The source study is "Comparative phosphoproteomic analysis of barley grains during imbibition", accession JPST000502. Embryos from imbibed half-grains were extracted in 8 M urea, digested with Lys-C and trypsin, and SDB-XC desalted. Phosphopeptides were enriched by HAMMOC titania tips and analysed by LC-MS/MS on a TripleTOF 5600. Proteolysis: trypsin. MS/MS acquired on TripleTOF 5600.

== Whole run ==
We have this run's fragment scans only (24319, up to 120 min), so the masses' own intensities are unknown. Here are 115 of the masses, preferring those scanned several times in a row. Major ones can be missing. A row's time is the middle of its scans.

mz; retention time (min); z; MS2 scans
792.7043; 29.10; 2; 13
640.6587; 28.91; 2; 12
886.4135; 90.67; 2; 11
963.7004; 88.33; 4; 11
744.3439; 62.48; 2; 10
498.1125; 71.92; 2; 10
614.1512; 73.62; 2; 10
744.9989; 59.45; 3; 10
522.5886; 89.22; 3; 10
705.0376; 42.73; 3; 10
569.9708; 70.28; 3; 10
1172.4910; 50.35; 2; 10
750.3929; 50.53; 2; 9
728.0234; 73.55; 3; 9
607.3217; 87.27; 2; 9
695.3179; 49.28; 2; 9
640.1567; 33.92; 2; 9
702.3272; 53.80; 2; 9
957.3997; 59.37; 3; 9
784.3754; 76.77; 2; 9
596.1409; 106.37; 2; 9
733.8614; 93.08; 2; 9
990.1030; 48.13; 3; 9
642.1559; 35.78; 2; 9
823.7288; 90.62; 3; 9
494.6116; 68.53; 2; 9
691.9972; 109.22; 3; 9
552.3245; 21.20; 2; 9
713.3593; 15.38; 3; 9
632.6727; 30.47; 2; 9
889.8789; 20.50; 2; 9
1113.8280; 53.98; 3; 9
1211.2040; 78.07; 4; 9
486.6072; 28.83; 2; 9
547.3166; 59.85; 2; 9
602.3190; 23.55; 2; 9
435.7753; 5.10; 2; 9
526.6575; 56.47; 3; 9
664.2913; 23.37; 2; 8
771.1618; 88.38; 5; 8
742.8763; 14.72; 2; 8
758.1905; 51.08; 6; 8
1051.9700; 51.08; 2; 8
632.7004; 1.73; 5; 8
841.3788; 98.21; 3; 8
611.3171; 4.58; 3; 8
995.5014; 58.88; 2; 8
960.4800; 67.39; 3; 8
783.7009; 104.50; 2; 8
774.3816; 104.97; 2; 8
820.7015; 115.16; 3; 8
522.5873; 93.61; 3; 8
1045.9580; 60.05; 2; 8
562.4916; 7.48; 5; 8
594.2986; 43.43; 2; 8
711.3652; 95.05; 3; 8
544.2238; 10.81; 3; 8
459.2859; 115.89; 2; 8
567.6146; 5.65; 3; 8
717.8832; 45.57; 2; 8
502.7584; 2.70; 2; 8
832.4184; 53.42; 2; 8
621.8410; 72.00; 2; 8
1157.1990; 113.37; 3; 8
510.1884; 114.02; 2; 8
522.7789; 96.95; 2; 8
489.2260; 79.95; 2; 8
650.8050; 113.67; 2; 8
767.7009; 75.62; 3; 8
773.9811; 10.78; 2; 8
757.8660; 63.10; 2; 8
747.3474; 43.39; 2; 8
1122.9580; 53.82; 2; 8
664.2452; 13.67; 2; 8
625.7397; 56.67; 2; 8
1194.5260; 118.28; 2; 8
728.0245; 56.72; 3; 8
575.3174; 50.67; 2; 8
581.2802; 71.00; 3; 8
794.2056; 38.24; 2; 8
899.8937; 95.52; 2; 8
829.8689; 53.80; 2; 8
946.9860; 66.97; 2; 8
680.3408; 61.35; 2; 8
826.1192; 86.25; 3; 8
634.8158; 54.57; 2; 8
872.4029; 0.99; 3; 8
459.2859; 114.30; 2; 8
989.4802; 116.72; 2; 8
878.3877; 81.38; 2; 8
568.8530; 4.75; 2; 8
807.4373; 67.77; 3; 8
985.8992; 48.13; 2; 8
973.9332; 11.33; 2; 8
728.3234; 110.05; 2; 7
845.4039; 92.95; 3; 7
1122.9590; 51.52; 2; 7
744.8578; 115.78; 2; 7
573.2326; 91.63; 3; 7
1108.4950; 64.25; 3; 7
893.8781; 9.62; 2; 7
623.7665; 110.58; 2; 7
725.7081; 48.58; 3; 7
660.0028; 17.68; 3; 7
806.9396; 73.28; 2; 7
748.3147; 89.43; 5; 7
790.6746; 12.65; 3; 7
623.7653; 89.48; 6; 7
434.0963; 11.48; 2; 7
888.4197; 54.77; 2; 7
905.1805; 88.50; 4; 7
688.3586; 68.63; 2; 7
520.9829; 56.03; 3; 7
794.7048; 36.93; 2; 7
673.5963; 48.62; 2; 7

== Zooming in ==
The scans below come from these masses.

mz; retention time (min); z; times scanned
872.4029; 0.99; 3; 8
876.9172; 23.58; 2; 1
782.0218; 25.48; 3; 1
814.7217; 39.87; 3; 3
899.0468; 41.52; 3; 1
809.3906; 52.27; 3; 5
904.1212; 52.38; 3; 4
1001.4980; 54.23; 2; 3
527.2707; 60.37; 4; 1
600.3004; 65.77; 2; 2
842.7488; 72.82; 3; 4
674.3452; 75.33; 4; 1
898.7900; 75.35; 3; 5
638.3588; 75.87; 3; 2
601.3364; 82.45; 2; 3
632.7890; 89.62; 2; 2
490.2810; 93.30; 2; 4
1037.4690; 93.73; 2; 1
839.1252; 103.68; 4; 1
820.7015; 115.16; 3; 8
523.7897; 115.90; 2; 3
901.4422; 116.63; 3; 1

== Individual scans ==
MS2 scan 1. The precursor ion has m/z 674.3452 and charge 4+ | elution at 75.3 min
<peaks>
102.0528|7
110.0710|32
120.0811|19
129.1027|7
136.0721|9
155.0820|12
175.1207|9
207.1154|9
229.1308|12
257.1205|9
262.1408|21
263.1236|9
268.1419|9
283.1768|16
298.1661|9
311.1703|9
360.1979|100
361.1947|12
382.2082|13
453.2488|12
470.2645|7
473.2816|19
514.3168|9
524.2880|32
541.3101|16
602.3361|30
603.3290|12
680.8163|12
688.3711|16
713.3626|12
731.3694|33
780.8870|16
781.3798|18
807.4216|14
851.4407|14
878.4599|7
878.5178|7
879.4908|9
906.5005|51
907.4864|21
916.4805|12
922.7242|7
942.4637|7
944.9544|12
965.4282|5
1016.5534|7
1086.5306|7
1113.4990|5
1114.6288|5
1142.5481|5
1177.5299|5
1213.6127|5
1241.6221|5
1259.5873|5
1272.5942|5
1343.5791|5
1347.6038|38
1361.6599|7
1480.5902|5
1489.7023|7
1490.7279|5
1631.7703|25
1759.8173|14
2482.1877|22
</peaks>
Peptide candidates:
1) VIPGGVAAAAQQAAETNMRPGLAEEDK (90%)
What each peak is:
y2: 262.14
y11: 1259.59
y13: 1489.70
y15: 1631.77
y16: 1759.82
y21²⁺: 1086.53
y25: 2482.19
y25²⁺: 1241.62
y1-H2O: 129.10

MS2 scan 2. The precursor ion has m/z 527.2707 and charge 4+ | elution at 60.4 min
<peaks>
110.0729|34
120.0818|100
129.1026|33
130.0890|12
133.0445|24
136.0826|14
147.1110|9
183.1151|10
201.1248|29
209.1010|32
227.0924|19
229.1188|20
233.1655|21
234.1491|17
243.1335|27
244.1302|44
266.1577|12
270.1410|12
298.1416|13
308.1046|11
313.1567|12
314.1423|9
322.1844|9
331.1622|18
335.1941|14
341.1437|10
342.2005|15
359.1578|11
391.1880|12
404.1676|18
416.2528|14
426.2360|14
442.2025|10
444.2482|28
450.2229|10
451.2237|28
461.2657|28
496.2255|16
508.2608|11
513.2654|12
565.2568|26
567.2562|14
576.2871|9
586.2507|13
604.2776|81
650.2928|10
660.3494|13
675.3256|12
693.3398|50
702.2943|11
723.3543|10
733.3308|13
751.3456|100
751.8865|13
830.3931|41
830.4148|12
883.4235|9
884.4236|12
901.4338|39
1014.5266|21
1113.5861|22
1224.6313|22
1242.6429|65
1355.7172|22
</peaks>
Peptide candidates:
1) KDSLC(cam)FIEVIAHKDDTSK (99%)
What each peak is:
y1: 147.11
y2: 234.15
y3: 335.19
y4: 450.22
y5: 565.26
y6: 693.34
y7: 830.39
y8: 901.43
y8²⁺: 451.22
y9: 1014.53
y10: 1113.59
y11: 1242.64
y12: 1355.72
y13²⁺: 751.89
b2: 244.13
b3: 331.16
b4: 444.25
b5: 604.28
b6: 751.35
y1-H2O: 129.10
y6-H2O: 675.33
y8-H2O: 883.42
y8-NH3: 884.42
y11-H2O: 1224.63
b3-H2O: 313.16
b4-H2O: 426.24
b6-H2O: 733.33
a4: 416.25
a5: 576.29
a6: 723.35
internal SL-H2O: 183.12
internal SL: 201.12
internal EV: 229.12
internal IE: 243.13
internal C(cam)F: 308.10
internal IEV: 342.20
internal KDD: 359.16
immonium H: 110.07
immonium F: 120.08
immonium C(cam): 133.04

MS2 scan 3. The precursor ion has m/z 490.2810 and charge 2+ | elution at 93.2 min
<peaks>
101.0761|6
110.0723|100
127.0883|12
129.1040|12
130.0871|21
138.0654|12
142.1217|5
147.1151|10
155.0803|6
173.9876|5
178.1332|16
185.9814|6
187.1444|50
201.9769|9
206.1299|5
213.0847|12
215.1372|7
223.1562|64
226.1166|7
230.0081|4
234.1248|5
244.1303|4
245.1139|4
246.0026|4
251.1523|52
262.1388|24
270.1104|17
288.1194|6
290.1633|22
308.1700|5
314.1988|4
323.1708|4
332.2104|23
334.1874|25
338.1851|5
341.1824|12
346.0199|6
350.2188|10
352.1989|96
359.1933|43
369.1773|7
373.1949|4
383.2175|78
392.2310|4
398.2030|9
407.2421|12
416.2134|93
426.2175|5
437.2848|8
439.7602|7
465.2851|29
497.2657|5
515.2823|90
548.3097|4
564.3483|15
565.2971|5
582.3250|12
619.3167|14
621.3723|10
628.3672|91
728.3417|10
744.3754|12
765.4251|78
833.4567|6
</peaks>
Peptide candidates:
1) TLHIVGPDK (99%)
What each peak is:
y1: 147.12
y2: 262.14
y3: 359.19
y4: 416.21
y5: 515.28
y6: 628.37
y7: 765.43
y7²⁺: 383.22
y8²⁺: 439.76
b2: 215.14
b3: 352.20
b4: 465.29
b5: 564.35
b6: 621.37
b8: 833.46
y1-H2O: 129.10
y1-NH3: 130.09
y2-H2O: 244.13
y2-NH3: 245.11
y3-H2O: 341.18
y4-H2O: 398.20
y5-H2O: 497.27
b3-H2O: 334.19
a2: 187.14
a4: 437.28
internal GP-CO: 127.09
internal GP: 155.08
internal LH-CO: 223.16
internal LH: 251.15
internal GPD: 270.11
internal HIV: 350.22
internal VGPD: 369.18
internal HIVG: 407.24
immonium H: 110.07

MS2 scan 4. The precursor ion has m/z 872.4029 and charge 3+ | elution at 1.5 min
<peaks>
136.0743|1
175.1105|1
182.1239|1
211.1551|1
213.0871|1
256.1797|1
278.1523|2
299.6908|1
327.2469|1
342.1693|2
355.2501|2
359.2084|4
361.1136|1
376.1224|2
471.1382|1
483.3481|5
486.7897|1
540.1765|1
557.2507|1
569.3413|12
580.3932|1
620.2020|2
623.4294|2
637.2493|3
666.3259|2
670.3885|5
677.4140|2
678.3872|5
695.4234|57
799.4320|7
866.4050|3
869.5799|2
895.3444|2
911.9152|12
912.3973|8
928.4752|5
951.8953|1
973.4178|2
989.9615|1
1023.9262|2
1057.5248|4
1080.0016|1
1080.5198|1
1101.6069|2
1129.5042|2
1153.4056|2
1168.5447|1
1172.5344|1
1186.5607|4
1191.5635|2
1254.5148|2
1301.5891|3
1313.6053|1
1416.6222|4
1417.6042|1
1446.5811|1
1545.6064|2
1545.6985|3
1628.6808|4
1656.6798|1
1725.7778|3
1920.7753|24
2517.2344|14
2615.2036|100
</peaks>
Peptide candidates:
1) RVVKPDPPT(ph)EDDEEEETPLPSR (99%)
What each peak is:
y3: 359.21
y5: 569.34
y6: 670.39
y7: 799.43
y8: 928.48
y9: 1057.52
y10: 1186.56
y11: 1301.59
y12: 1416.62
y16: 1920.78
b2: 256.18
b3: 355.25
b4: 483.35
b5: 580.39
b6: 695.42
b16²⁺: 973.42
b17²⁺: 1023.93
y10-H2O: 1168.54
y14-H3PO4: 1628.68
y16-H3PO4²⁺: 911.92
y16-H2O²⁺: 951.90
b6-H2O: 677.41
b6-NH3: 678.39
b9-H3PO4²⁺: 486.79
b10-H3PO4: 1101.61
b12-H3PO4²⁺: 666.33
b19-H3PO4²⁺: 1080.00
a3: 327.25
prec-H2O³⁺: 866.41
prec: 2615.20
internal PD: 213.09
internal PPT(ph)ED: 620.20

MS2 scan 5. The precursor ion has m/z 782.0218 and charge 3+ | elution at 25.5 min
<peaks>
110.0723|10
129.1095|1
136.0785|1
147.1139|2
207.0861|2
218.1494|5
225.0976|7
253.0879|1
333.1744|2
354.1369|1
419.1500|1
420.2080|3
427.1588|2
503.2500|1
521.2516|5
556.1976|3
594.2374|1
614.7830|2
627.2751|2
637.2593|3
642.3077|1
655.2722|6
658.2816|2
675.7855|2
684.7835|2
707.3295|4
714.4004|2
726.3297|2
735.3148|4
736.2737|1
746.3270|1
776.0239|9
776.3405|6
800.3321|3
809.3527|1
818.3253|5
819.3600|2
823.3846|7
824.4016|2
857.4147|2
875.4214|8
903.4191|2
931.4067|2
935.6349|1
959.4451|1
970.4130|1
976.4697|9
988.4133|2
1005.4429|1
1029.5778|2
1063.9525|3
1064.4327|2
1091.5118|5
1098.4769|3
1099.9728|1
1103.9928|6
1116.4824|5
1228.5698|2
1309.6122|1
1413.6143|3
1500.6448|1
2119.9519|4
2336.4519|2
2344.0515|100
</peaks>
Peptide candidates:
1) HSSDEVYLGQHDTPAWTSDAK (99%)
What each peak is:
y1: 147.11
y2: 218.15
y3: 333.17
y4: 420.21
y5: 521.25
y6: 707.33
y8: 875.42
y9: 976.47
y10: 1091.51
y11: 1228.57
y11²⁺: 614.78
y13: 1413.61
y17²⁺: 959.45
y19: 2119.95
y20²⁺: 1103.99
b2: 225.10
b4: 427.16
b5: 556.20
b6: 655.27
b7: 818.33
b8: 931.41
b10: 1116.48
b11²⁺: 627.28
b12²⁺: 684.78
b13²⁺: 735.31
b15²⁺: 819.36
b19²⁺: 1063.95
y5-H2O: 503.25
y8-H2O: 857.41
b2-H2O: 207.09
b6-H2O: 637.26
b7-H2O: 800.33
b9-H2O: 970.41
b10-H2O: 1098.48
b12-H2O²⁺: 675.79
a8: 903.42
prec-H2O³⁺: 776.02
prec-NH3³⁺: 776.34
prec: 2344.05
internal HDT: 354.14
internal PAWTSD: 658.28
immonium H: 110.07
immonium Y: 136.08

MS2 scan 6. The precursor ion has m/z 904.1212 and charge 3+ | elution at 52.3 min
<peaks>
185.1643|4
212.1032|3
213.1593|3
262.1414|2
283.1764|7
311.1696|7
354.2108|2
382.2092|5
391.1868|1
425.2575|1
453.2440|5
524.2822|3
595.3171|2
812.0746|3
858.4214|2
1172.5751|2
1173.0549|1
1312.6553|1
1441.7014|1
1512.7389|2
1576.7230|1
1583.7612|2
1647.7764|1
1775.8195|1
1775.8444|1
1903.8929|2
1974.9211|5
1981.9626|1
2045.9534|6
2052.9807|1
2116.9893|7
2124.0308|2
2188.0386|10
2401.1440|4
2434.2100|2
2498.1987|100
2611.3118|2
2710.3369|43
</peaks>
Relative to scan 1, the neutral mass is about 15.99 Da heavier. Shared peaks include that scan's y2. Moved by the same mass: scan 1's y15 to 1647.78, y16 to 1775.82, y25 to 2498.20.
Peptide candidates:
1) VIPGGVAAAAQQAAETNM(ox)RPGLAEEDK (99%)
What each peak is:
y2: 262.14
y3: 391.19
y8: 858.42
y14: 1576.72
y15: 1647.78
y16: 1775.82
y17: 1903.89
y18: 1974.92
y19: 2045.95
y20: 2116.99
y21: 2188.04
y23²⁺: 1172.58
y24: 2401.14
y25: 2498.20
y26: 2611.31
b2: 213.16
y12-CH4SO: 1312.66
y13-CH4SO: 1441.70
y14-CH4SO: 1512.74
y15-CH4SO: 1583.76
y19-CH4SO: 1981.96
y21-CH4SO: 2124.03
y25-CH4SO: 2434.21
a2: 185.16
prec: 2710.34
internal PGG: 212.10
internal PGGV: 311.17
internal PGGVA: 382.21
internal PGGVAA: 453.24

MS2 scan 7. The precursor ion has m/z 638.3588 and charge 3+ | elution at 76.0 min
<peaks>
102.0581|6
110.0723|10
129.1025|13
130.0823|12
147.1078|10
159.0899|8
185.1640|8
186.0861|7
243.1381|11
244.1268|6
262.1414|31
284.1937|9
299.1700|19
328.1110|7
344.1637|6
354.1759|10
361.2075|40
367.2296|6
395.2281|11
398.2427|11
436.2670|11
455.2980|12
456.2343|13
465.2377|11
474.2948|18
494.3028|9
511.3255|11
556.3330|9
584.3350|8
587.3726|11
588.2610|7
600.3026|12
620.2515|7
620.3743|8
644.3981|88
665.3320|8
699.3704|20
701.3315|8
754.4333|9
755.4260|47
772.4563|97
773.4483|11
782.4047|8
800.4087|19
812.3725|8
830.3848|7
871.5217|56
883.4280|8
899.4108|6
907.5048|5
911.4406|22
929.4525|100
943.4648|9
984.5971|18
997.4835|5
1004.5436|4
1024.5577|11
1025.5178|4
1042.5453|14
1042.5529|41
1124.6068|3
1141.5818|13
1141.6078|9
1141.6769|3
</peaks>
Peptide candidates:
1) VGGKLEDTELVQGIIVDK (99%)
What each peak is:
y2: 262.14
y3: 361.21
y4: 474.29
y5: 587.37
y6: 644.40
y7: 772.46
y8: 871.52
y8²⁺: 436.27
y9: 984.60
y17²⁺: 907.50
b5: 455.30
b6: 584.34
b7: 699.37
b8: 800.41
b9: 929.45
b9²⁺: 465.24
b10: 1042.55
b11: 1141.61
y2-H2O: 244.13
y7-H2O: 754.43
y7-NH3: 755.43
b8-H2O: 782.40
b9-H2O: 911.44
b9-H2O²⁺: 456.23
b10-NH3: 1025.52
a2: 129.10
internal QG: 186.09
internal QGI: 299.17
internal LVQG: 398.24

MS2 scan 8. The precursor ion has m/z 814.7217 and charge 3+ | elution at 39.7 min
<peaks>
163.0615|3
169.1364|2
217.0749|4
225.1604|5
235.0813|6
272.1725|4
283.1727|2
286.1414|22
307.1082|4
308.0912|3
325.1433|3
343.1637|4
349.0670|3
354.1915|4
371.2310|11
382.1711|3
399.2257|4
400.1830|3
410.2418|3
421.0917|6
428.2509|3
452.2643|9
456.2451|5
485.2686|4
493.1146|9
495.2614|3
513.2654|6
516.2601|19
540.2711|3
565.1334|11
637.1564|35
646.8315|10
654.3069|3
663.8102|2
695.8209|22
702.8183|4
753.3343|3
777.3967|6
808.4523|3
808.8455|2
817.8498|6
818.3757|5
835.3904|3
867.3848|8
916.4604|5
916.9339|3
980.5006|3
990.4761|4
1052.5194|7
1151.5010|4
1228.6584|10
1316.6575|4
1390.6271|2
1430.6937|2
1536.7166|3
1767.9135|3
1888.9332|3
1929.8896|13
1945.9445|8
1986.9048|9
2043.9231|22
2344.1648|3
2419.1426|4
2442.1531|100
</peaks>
Peptide candidates:
1) LGDLGGPVVEDPAAPNSRT(ph)PM(ox)PR (65%)
2) LGDLGGPVVEDPAAPNS(ph)RTPM(ox)PR (30%)
The doubt is over which residue is modified.
What each peak is (best match):
y2: 272.17
y4: 516.26
y9: 1151.50
y12: 1390.63
y12²⁺: 695.82
y13²⁺: 753.33
y14²⁺: 817.85
y15²⁺: 867.38
y16²⁺: 916.93
y17: 1929.89
y18: 1986.90
y19: 2043.92
b3: 286.14
b4: 399.23
b5: 456.25
b6: 513.27
b9: 808.45
b11: 1052.52
y4-CH4SO: 452.26
y12-H3PO4²⁺: 646.83
y14-H3PO4: 1536.72
y14-H2O²⁺: 808.85
y15-CH4SO²⁺: 835.39
y17-H3PO4²⁺: 916.46
y18-H3PO4: 1888.93
y19-H3PO4: 1945.94
b6-H2O: 495.26
a4: 371.23
a5: 428.25
a6: 485.27
prec: 2442.15
internal GDLG: 343.16

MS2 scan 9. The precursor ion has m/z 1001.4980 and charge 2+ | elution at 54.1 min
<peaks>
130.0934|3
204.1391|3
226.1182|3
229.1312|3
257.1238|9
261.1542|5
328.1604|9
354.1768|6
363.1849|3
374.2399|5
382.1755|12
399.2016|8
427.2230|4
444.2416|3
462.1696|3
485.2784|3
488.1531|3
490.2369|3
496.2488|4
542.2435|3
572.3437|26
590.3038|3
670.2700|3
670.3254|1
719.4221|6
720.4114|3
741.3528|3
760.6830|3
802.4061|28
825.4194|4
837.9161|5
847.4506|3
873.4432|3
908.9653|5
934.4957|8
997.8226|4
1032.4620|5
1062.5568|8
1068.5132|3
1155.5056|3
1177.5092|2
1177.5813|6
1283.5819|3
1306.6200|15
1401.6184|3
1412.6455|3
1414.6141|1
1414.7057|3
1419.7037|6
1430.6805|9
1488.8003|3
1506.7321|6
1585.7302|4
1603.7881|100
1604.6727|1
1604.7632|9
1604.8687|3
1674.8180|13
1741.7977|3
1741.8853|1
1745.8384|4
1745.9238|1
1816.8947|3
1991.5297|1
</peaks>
Peptide candidates:
1) GQAAAPSIEDQSQFPTLGGK (99%)
What each peak is:
y3: 261.15
y4: 374.24
y6: 572.34
y7: 719.42
y8: 847.45
y9: 934.50
y10: 1062.56
y11: 1177.58
y12: 1306.62
y13: 1419.70
y14: 1506.73
y15: 1603.79
y15²⁺: 802.41
y16: 1674.82
y16²⁺: 837.92
y17: 1745.84
y17²⁺: 873.44
y18: 1816.89
y18²⁺: 908.97
b3: 257.12
b4: 328.16
b5: 399.20
b6: 496.25
b9: 825.42
b11: 1068.51
b12: 1155.51
b13: 1283.58
b14: 1430.68
b5-NH3: 382.18
b14-H2O: 1412.65
a3: 229.13
internal PSIED: 542.24

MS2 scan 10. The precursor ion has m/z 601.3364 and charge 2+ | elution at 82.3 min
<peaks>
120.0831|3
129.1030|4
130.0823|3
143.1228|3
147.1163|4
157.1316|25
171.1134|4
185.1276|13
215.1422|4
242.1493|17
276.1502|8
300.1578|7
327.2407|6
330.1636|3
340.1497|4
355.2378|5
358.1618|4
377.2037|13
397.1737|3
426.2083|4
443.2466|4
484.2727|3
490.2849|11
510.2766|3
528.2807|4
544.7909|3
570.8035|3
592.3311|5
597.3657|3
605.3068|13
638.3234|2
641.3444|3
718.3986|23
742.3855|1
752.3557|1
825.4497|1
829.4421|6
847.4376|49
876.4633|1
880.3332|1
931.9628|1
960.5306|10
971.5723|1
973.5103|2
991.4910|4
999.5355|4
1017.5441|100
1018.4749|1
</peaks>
Peptide candidates:
1) ALGLELDLTEK (99%)
What each peak is:
y2: 276.15
y3: 377.20
y4: 490.28
y5: 605.31
y6: 718.40
y7: 847.44
y8: 960.53
y9: 1017.54
b2: 185.13
b3: 242.15
b4: 355.24
b5: 484.27
b6: 597.37
y1-H2O: 129.10
y7-H2O: 829.44
y9-H2O: 999.54
a2: 157.13
a4: 327.24
prec-H2O²⁺: 592.33
internal LG: 171.11
internal DLT: 330.16
internal ELD-H2O: 340.15
internal ELD: 358.16
internal LDLT: 443.25

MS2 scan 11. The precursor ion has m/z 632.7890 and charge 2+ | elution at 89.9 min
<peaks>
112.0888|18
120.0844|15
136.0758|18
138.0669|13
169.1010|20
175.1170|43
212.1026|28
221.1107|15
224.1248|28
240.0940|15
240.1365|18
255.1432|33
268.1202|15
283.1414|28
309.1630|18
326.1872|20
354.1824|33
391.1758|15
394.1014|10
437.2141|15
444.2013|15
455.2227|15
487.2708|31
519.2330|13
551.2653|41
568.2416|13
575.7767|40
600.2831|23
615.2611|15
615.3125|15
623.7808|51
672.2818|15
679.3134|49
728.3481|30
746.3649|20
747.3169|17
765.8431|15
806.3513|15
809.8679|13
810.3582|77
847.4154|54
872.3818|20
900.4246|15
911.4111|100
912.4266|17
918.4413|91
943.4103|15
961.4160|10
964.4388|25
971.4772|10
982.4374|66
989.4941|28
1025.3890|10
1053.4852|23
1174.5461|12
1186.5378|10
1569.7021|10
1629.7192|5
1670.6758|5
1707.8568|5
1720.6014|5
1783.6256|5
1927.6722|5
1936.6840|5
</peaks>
Peptide candidates:
1) GGPAATMQSAAM(ox)R (90%)
What each peak is:
y1: 175.12
y5: 551.27
y6: 679.31
y7: 810.36
y8: 911.41
y9: 982.44
y10: 1053.49
y11²⁺: 575.78
b3: 212.10
b4: 283.14
b5: 354.18
b6: 455.22
b10: 872.38
y7-CH4SO: 746.36
y9-CH4SO: 918.44
y9-H2O: 964.44
b6-H2O: 437.21
a4: 255.14
prec-H2O²⁺: 623.78
internal PAATMQ: 600.28

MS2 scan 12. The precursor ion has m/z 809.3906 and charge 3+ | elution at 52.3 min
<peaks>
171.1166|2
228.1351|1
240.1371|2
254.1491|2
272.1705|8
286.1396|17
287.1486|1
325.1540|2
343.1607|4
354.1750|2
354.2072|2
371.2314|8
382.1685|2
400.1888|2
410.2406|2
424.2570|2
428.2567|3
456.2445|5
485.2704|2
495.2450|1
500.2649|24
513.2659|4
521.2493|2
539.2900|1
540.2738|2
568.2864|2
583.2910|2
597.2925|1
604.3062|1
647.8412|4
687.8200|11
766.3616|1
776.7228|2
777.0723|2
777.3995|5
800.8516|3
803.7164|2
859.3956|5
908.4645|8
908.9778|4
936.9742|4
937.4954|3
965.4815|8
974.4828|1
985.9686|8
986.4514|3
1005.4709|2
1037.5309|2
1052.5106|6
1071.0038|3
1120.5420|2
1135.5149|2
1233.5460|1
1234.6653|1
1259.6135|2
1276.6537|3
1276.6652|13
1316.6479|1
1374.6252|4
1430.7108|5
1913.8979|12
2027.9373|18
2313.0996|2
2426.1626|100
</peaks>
Peptide candidates:
1) LGDLGGPVVEDPAAPNSRT(ph)PMPR (80%)
2) LGDLGGPVVEDPAAPNS(ph)RTPMPR (15%)
The doubt is over which residue is modified.
What each peak is (best match):
y2: 272.17
y4: 500.26
y9: 1135.51
y12: 1374.63
y12²⁺: 687.82
y15²⁺: 859.40
y17: 1913.90
y18²⁺: 985.97
y19: 2027.94
y20²⁺: 1071.00
y22: 2313.10
b3: 286.14
b5: 456.24
b6: 513.27
b10: 937.50
b11: 1052.51
y5-H3PO4: 583.29
y9-H3PO4: 1037.53
y12-H3PO4: 1276.65
y14-H2O²⁺: 800.85
y17-H3PO4²⁺: 908.46
y18-H3PO4²⁺: 936.97
y19-H3PO4²⁺: 965.48
y19-H2O²⁺: 1005.47
a6: 485.27
prec-H3PO4³⁺: 776.72
prec-NH3³⁺: 803.72
prec: 2426.16
internal LGG: 228.14
internal GPV: 254.15
internal GDLG: 343.16
internal AAPN: 354.18

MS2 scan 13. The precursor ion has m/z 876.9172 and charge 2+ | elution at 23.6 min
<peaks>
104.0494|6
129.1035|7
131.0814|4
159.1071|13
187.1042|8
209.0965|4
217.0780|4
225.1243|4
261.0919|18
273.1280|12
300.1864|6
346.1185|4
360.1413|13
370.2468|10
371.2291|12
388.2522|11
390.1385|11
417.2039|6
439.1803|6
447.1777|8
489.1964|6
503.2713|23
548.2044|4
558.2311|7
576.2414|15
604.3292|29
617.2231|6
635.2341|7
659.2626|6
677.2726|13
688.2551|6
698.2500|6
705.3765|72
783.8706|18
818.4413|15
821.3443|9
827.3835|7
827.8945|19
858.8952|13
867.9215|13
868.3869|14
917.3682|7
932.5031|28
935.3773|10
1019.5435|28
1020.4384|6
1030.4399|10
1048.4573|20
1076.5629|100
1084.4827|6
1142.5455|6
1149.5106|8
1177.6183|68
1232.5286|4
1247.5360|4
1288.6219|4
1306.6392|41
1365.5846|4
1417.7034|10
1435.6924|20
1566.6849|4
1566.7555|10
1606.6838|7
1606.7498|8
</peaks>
Peptide candidates:
1) SVMEETGSNITTDQLK (99%)
What each peak is:
y3: 388.25
y5: 604.33
y6: 705.38
y8: 932.50
y9: 1019.54
y10: 1076.56
y11: 1177.62
y12: 1306.64
y13: 1435.69
y14: 1566.76
y14²⁺: 783.87
b2: 187.10
b5: 576.24
b6: 677.27
b8: 821.34
b9: 935.38
b10: 1048.46
b11: 1149.51
b13: 1365.58
b15: 1606.75
y1-H2O: 129.10
y3-H2O: 370.25
y3-NH3: 371.23
y12-H2O: 1288.62
y13-H2O: 1417.70
b5-H2O: 558.23
b6-H2O: 659.26
b9-H2O: 917.37
b10-H2O: 1030.44
b12-H2O: 1232.53
prec-H2O²⁺: 867.92
internal ME: 261.09
internal EET: 360.14

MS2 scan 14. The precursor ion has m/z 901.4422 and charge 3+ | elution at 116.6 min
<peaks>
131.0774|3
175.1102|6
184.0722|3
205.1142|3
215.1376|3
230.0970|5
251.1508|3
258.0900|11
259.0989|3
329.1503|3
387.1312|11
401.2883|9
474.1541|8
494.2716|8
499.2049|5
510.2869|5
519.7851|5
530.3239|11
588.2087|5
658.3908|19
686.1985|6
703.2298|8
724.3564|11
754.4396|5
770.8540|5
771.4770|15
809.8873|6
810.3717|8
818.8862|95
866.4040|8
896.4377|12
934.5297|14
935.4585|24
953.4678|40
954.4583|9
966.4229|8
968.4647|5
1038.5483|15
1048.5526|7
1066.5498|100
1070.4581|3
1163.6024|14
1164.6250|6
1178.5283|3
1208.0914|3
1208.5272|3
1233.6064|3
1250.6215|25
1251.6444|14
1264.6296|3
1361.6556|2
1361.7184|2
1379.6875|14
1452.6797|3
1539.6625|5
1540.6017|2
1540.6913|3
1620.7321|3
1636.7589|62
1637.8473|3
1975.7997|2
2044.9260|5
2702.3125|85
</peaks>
Peptide candidates:
1) VGSHITEATGIPC(cam)ESNDYIQELLR (99%)
What each peak is:
y3: 401.29
y4: 530.32
y5: 658.39
y6: 771.48
y7: 934.53
y10: 1250.62
y11: 1379.69
y13: 1636.76
y13²⁺: 818.89
y16²⁺: 954.46
b5: 494.27
b7: 724.36
b9: 896.44
b10: 953.47
b11: 1066.55
b12: 1163.60
b14: 1452.68
b18²⁺: 966.42
b19: 2044.93
y6-NH3: 754.44
y10-NH3: 1233.61
y11-H2O: 1361.66
y13-H2O²⁺: 809.89
y13-NH3²⁺: 810.37
y22-H2O²⁺: 1264.63
b10-H2O: 935.46
b11-H2O: 1048.55
a11: 1038.55
prec: 2702.31
internal IT: 215.14
internal PC(cam)-CO: 230.10
internal HI: 251.15
internal PC(cam): 258.09
internal PC(cam)E: 387.13
internal PC(cam)ESN: 588.21
internal PC(cam)ESND: 703.23

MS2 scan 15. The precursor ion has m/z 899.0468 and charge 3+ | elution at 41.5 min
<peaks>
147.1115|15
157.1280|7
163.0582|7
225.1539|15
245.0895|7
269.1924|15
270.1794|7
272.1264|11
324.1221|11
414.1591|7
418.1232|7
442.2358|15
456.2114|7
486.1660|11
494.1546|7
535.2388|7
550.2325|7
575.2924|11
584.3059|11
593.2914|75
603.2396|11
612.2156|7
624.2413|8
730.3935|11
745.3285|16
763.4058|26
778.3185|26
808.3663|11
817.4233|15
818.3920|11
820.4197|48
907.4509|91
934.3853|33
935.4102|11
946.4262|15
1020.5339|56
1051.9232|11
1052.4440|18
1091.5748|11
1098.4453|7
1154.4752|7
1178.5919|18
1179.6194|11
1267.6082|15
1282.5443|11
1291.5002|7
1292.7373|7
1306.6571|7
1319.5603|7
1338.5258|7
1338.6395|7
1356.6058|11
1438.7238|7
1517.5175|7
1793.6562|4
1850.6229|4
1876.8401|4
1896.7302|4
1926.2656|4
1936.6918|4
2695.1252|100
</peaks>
Peptide candidates:
1) RSGSM(ox)DGASS(ph)PSDGESALSGGLPDYAK (65%)
2) RSGSM(ox)DGAS(ph)SPSDGESALSGGLPDYAK (15%)
3) RSGSM(ox)DGASSPS(ph)DGESALSGGLPDYAK (10%)
The doubt is over which residue is modified.
What each peak is (best match):
y1: 147.11
y5: 593.29
y7: 763.41
y8: 820.42
y9: 907.45
y10: 1020.53
y11: 1091.57
y12: 1178.59
y23²⁺: 1154.48
b5: 535.24
b8: 778.32
b15: 1517.52
b22²⁺: 1051.92
y5-H2O: 575.29
b10-H3PO4: 934.39
prec: 2695.13

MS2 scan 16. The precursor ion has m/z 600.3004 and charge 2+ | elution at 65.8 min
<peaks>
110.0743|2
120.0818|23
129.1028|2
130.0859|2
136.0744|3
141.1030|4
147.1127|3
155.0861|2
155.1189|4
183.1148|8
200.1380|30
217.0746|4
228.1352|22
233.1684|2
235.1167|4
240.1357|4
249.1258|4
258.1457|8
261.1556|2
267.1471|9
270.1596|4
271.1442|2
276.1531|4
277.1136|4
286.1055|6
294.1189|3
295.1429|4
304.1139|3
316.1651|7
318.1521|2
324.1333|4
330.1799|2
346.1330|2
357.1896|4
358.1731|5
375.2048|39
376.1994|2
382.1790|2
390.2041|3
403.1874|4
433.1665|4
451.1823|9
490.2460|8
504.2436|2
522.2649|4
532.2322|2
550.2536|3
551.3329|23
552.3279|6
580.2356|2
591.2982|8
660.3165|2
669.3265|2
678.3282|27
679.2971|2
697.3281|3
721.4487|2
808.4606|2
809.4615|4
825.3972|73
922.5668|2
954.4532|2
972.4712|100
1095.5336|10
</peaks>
Peptide candidates:
1) NLFFSTDVEK (99%)
What each peak is:
y1: 147.11
y2: 276.15
y4: 490.25
y5: 591.30
y6: 678.33
y7: 825.40
y8: 972.47
b2: 228.14
b3: 375.20
b4: 522.26
y1-H2O: 129.10
y1-NH3: 130.09
y2-H2O: 258.15
y6-H2O: 660.32
y8-H2O: 954.45
b3-H2O: 357.19
b3-NH3: 358.17
a2: 200.14
internal FF-CO: 267.15
internal STD-H2O: 286.11
internal FF: 295.14
internal STD: 304.11
internal FSTD: 451.18
immonium F: 120.08

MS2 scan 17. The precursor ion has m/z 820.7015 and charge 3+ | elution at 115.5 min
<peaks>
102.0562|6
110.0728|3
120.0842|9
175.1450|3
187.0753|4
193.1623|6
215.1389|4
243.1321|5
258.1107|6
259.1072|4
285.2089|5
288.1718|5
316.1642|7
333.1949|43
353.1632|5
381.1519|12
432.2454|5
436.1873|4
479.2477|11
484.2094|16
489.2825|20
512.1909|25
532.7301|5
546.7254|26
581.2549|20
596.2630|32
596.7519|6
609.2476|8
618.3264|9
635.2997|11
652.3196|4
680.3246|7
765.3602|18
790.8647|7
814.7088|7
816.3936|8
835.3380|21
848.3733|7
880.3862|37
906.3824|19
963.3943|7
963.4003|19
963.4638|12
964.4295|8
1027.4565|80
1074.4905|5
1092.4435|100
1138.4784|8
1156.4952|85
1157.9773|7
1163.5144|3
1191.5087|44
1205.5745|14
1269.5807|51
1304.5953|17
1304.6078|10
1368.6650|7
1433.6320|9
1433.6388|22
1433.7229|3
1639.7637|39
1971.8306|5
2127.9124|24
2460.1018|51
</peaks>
Peptide candidates:
1) DGAHMPPEAGEVLEFDM(ox)EGVWK (99%)
What each peak is:
y2: 333.19
y4: 489.28
y5: 618.33
y6: 765.36
y7: 880.39
y8: 1027.46
y9: 1156.50
y10: 1269.58
y10²⁺: 635.30
y11: 1368.67
b4: 381.15
b5: 512.19
b6: 609.25
b8: 835.34
b9: 906.38
b10: 963.40
b11: 1092.44
b11²⁺: 546.73
b12: 1191.51
b12²⁺: 596.26
b13: 1304.60
b14: 1433.64
b15²⁺: 790.86
b16²⁺: 848.37
b18: 1971.83
b20: 2127.91
y2-NH3: 316.16
y7-CH4SO: 816.39
y8-CH4SO: 963.46
y9-H2O: 1138.48
a6: 581.25
a12: 1163.51
prec-H2O³⁺: 814.71
prec: 2460.10
internal LE-CO: 215.14
internal LE: 243.13
internal EAG: 258.11
immonium E: 102.06
immonium H: 110.07

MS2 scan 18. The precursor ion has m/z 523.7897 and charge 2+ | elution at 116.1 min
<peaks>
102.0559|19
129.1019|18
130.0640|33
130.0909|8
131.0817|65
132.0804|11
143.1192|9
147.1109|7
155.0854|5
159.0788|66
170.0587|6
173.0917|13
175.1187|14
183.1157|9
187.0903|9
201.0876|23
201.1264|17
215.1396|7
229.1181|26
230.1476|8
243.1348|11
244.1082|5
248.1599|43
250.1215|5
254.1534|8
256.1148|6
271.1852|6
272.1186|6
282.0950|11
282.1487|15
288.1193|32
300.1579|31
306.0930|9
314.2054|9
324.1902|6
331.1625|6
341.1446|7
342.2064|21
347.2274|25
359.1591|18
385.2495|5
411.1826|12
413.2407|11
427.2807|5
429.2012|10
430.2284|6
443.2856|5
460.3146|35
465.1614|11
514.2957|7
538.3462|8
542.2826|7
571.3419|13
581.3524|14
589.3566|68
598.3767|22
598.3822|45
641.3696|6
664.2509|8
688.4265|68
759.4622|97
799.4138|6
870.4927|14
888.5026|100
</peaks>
Peptide candidates:
1) SAEAVELVTK (99%)
What each peak is:
y1: 147.11
y2: 248.16
y3: 347.23
y4: 460.31
y5: 589.36
y6: 688.43
y7: 759.46
y8: 888.50
b2: 159.08
b3: 288.12
b4: 359.16
b8: 799.41
y1-H2O: 129.10
y2-H2O: 230.15
y4-NH3: 443.29
y5-H2O: 571.34
y8-H2O: 870.49
b4-H2O: 341.14
a2: 131.08
a4: 331.16
internal AE-CO: 173.09
internal AE: 201.09
internal EL-CO: 215.14
internal VE: 229.12
internal EL: 243.13
internal EAV: 300.16
internal LVT: 314.21
internal AVEL: 413.24
internal EAVE: 429.20
immonium E: 102.06

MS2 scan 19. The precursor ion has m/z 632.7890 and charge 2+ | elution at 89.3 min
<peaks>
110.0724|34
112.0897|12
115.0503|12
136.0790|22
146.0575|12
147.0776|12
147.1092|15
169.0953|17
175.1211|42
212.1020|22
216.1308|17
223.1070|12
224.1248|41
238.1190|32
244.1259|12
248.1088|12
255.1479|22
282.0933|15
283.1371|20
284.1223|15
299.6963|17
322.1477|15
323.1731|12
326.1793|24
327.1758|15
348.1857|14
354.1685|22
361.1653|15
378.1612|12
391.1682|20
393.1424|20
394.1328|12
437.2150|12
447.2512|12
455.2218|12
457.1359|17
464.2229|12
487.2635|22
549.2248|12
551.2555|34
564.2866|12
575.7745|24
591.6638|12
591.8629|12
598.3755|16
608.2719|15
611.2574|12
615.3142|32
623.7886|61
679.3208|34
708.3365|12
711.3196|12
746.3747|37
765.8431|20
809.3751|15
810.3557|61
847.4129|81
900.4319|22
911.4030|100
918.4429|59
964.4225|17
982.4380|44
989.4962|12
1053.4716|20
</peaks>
Same precursor as scan 11. Shared peaks include that scan's y1, y5, y6, y7, y8, y9, y10 and y11²⁺.
Peptide candidates:
1) GGPAATMQSAAM(ox)R (90%)
What each peak is:
y1: 175.12
y4: 464.22
y5: 551.26
y6: 679.32
y7: 810.36
y8: 911.40
y9: 982.44
y10: 1053.47
y11²⁺: 575.77
b2: 115.05
b3: 212.10
b4: 283.14
b6: 455.22
y5-CH4SO: 487.26
y6-CH4SO: 615.31
y9-CH4SO: 918.44
y9-H2O: 964.42
b6-H2O: 437.22
prec-H2O²⁺: 623.79
internal AAT: 244.13

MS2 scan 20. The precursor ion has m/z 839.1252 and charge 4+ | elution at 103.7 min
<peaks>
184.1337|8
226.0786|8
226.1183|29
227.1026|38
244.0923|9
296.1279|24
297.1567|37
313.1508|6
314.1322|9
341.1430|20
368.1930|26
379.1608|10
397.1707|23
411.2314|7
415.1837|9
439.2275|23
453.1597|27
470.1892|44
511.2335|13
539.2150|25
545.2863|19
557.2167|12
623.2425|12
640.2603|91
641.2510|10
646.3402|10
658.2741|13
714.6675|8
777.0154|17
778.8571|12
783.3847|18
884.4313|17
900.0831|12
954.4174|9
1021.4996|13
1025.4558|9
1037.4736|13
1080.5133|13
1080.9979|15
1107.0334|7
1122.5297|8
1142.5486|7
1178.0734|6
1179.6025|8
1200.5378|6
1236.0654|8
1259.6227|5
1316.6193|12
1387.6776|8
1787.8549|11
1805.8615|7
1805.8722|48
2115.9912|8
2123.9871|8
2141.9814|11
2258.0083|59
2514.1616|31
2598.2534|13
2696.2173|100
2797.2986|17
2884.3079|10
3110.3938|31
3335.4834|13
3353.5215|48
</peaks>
Peptide candidates:
1) (ac)-SNPESTPQAAAPSTS(ph)PPSHAGHTHTHTPLC(cam)R (80%)
2) (ac)-SNPESTPQAAAPST(ph)SPPSHAGHTHTHTPLC(cam)R (10%)
3) (ac)-SNPESTPQAAAPS(ph)TSPPSHAGHTHTHTPLC(cam)R (5%)
4) (ac)-SNPESTPQAAAPSTSPPS(ph)HAGHTHTHTPLC(cam)R (5%)
The doubt is over which residue is modified.
What each peak is (best match):
y4: 545.29
y5: 646.34
y6: 783.38
y7: 884.43
y8: 1021.50
y9: 1122.53
y10: 1259.62
y11: 1316.62
y12: 1387.68
y16: 1805.86
y18²⁺: 1037.47
y20: 2258.01
y21³⁺: 777.02
y22²⁺: 1200.54
y23²⁺: 1236.07
y25: 2696.22
y26: 2797.30
y27: 2884.31
y29: 3110.39
b2: 244.09
b3: 341.14
b4: 470.19
b5: 557.22
b6: 658.27
b9: 954.42
b10: 1025.46
y16-H2O: 1787.85
y20-H3PO4²⁺: 1080.51
y25-H3PO4: 2598.25
b2-H2O: 226.08
b4-NH3: 453.16
b5-H2O: 539.22
b6-H2O: 640.26
b6-NH3: 641.25
a3: 313.15
internal PQ: 226.12
internal PE: 227.10
internal PQA: 297.16
internal PES: 314.13
internal PQAA: 368.19
internal PEST: 415.18
internal PQAAA: 439.23

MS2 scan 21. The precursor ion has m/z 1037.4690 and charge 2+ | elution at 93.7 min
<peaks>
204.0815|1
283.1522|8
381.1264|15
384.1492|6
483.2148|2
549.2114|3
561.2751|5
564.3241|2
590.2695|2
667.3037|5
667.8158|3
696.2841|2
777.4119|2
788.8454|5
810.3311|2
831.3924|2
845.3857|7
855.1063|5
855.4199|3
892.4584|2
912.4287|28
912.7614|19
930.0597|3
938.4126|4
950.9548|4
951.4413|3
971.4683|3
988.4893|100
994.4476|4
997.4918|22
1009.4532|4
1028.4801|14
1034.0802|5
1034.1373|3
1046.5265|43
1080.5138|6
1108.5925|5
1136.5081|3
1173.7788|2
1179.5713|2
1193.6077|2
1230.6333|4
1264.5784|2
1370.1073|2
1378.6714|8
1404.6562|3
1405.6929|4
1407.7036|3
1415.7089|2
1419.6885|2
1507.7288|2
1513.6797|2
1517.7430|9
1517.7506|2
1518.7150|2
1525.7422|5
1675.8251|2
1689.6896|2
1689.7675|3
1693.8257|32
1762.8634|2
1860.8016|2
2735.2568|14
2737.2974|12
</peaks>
Peptide candidates:
1) GRS(ph)PAFNALAATFENSNAR (90%)
What each peak is:
y5: 561.28
y9: 1009.45
y10: 1080.51
y11: 1193.61
y13: 1378.67
y14: 1525.74
y16: 1693.83
y17: 1860.80
b3: 381.13
b5: 549.21
b6: 696.28
b7: 810.33
b9: 994.45
b11: 1136.51
b14: 1513.68
y14-H2O: 1507.73
y16-H2O: 1675.83
y17-H3PO4: 1762.86
b3-H3PO4: 283.15
b14-H3PO4: 1415.71
prec-H3PO4²⁺: 988.49
prec-H2O²⁺: 1028.48

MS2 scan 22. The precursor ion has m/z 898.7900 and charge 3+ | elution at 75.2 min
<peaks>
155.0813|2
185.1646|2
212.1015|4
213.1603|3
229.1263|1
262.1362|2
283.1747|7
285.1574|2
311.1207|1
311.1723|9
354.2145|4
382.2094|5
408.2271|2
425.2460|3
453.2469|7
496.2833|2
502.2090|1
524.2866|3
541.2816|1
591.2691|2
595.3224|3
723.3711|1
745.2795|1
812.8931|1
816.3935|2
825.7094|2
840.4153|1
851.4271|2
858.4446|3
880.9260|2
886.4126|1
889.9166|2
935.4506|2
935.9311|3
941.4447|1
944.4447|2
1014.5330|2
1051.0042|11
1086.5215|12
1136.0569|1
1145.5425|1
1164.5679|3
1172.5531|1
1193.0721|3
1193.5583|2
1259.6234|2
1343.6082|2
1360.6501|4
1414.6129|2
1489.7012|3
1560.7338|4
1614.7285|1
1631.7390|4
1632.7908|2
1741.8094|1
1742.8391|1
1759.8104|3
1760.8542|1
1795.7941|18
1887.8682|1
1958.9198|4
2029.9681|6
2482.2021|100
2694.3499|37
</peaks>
The same neutral mass as scan 1, in a different charge state and at about the same time. Shared peaks include scan 1's y2, y13, y15, y16, y21²⁺ and y25.
Peptide candidates:
1) VIPGGVAAAAQQAAETNMRPGLAEEDK (99%)
What each peak is:
y2: 262.14
y5: 591.27
y9: 1014.53
y10: 1145.54
y11: 1259.62
y12: 1360.65
y13: 1489.70
y14: 1560.73
y15: 1631.74
y15²⁺: 816.39
y16: 1759.81
y17: 1887.87
y17²⁺: 944.44
y18: 1958.92
y19: 2029.97
y20²⁺: 1051.00
y21²⁺: 1086.52
y22²⁺: 1136.06
y23²⁺: 1164.57
y24²⁺: 1193.07
y25: 2482.20
b2: 213.16
y4-H2O: 502.21
y8-H2O: 840.42
y12-NH3: 1343.61
y15-NH3: 1614.73
y16-H2O: 1741.81
y17-H2O²⁺: 935.45
y17-NH3²⁺: 935.93
a2: 185.16
prec: 2694.35
internal PG: 155.08
internal PGG: 212.10
internal GGVA: 285.16
internal PGGV: 311.17
internal PGGVA: 382.21
internal PGGVAA: 453.25

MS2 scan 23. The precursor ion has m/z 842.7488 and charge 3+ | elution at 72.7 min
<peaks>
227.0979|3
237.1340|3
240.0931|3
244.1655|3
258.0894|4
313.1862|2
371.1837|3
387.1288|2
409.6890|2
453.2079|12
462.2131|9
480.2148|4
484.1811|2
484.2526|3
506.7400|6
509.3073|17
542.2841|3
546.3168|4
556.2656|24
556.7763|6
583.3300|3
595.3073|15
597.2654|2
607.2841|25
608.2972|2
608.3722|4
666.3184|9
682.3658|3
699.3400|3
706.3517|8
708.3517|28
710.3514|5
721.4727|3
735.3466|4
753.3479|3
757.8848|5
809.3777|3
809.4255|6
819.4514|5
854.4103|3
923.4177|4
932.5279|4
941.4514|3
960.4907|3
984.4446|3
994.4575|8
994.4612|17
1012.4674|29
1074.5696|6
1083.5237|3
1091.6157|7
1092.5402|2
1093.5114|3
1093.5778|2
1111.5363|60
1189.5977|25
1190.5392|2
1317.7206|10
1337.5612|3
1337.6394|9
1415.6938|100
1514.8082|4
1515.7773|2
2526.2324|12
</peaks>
Peptide candidates:
1) HVSSSPASTSAVPEPC(cam)LIVPVS(ph)PK (99%)
What each peak is:
y2: 244.17
y5: 607.28
y6: 706.35
y7: 819.45
y8: 932.53
y9: 1092.54
y10: 1189.60
y10²⁺: 595.31
y12: 1415.69
y12²⁺: 708.35
y13²⁺: 757.88
b2: 237.13
b7: 666.32
b8: 753.35
b9: 854.41
b11: 1012.47
b11²⁺: 506.74
b12: 1111.54
b12²⁺: 556.27
b14: 1337.64
b19²⁺: 960.49
y3-H3PO4: 313.19
y5-H3PO4: 509.31
y6-H3PO4: 608.37
y7-H3PO4: 721.47
y10-H3PO4: 1091.62
y10-H3PO4²⁺: 546.32
y12-H3PO4: 1317.72
y12-H2O²⁺: 699.34
b5-H2O: 480.21
b8-H2O: 735.35
b10-H2O: 923.42
b10-H2O²⁺: 462.21
b11-H2O: 994.46
b12-H2O: 1093.51
prec: 2526.23
internal PC(cam): 258.09
internal PC(cam)LIV: 583.33
internal PEPC(cam)L: 597.27
internal PEPC(cam)LI: 710.35

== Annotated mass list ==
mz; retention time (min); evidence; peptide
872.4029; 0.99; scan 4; RVVKPDPPT(ph)EDDEEEETPLPSR
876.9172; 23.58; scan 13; SVMEETGSNITTDQLK
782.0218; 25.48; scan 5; HSSDEVYLGQHDTPAWTSDAK
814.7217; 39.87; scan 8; LGDLGGPVVEDPAAPNSRT(ph)PM(ox)PR (site uncertain)
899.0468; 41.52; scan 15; RSGSM(ox)DGASS(ph)PSDGESALSGGLPDYAK (site uncertain)
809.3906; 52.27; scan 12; LGDLGGPVVEDPAAPNSRT(ph)PMPR (site uncertain)
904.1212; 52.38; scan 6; VIPGGVAAAAQQAAETNM(ox)RPGLAEEDK
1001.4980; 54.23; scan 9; GQAAAPSIEDQSQFPTLGGK
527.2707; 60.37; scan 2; KDSLC(cam)FIEVIAHKDDTSK
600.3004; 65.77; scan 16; NLFFSTDVEK
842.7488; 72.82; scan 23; HVSSSPASTSAVPEPC(cam)LIVPVS(ph)PK
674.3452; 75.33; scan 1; VIPGGVAAAAQQAAETNMRPGLAEEDK
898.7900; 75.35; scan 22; VIPGGVAAAAQQAAETNMRPGLAEEDK
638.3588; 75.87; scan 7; VGGKLEDTELVQGIIVDK
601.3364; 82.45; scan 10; ALGLELDLTEK
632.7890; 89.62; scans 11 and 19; GGPAATMQSAAM(ox)R
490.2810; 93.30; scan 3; TLHIVGPDK
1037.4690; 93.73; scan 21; GRS(ph)PAFNALAATFENSNAR
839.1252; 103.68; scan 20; (ac)-SNPESTPQAAAPSTS(ph)PPSHAGHTHTHTPLC(cam)R (site uncertain)
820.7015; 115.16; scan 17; DGAHMPPEAGEVLEFDM(ox)EGVWK
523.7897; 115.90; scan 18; SAEAVELVTK
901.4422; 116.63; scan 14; VGSHITEATGIPC(cam)ESNDYIQELLR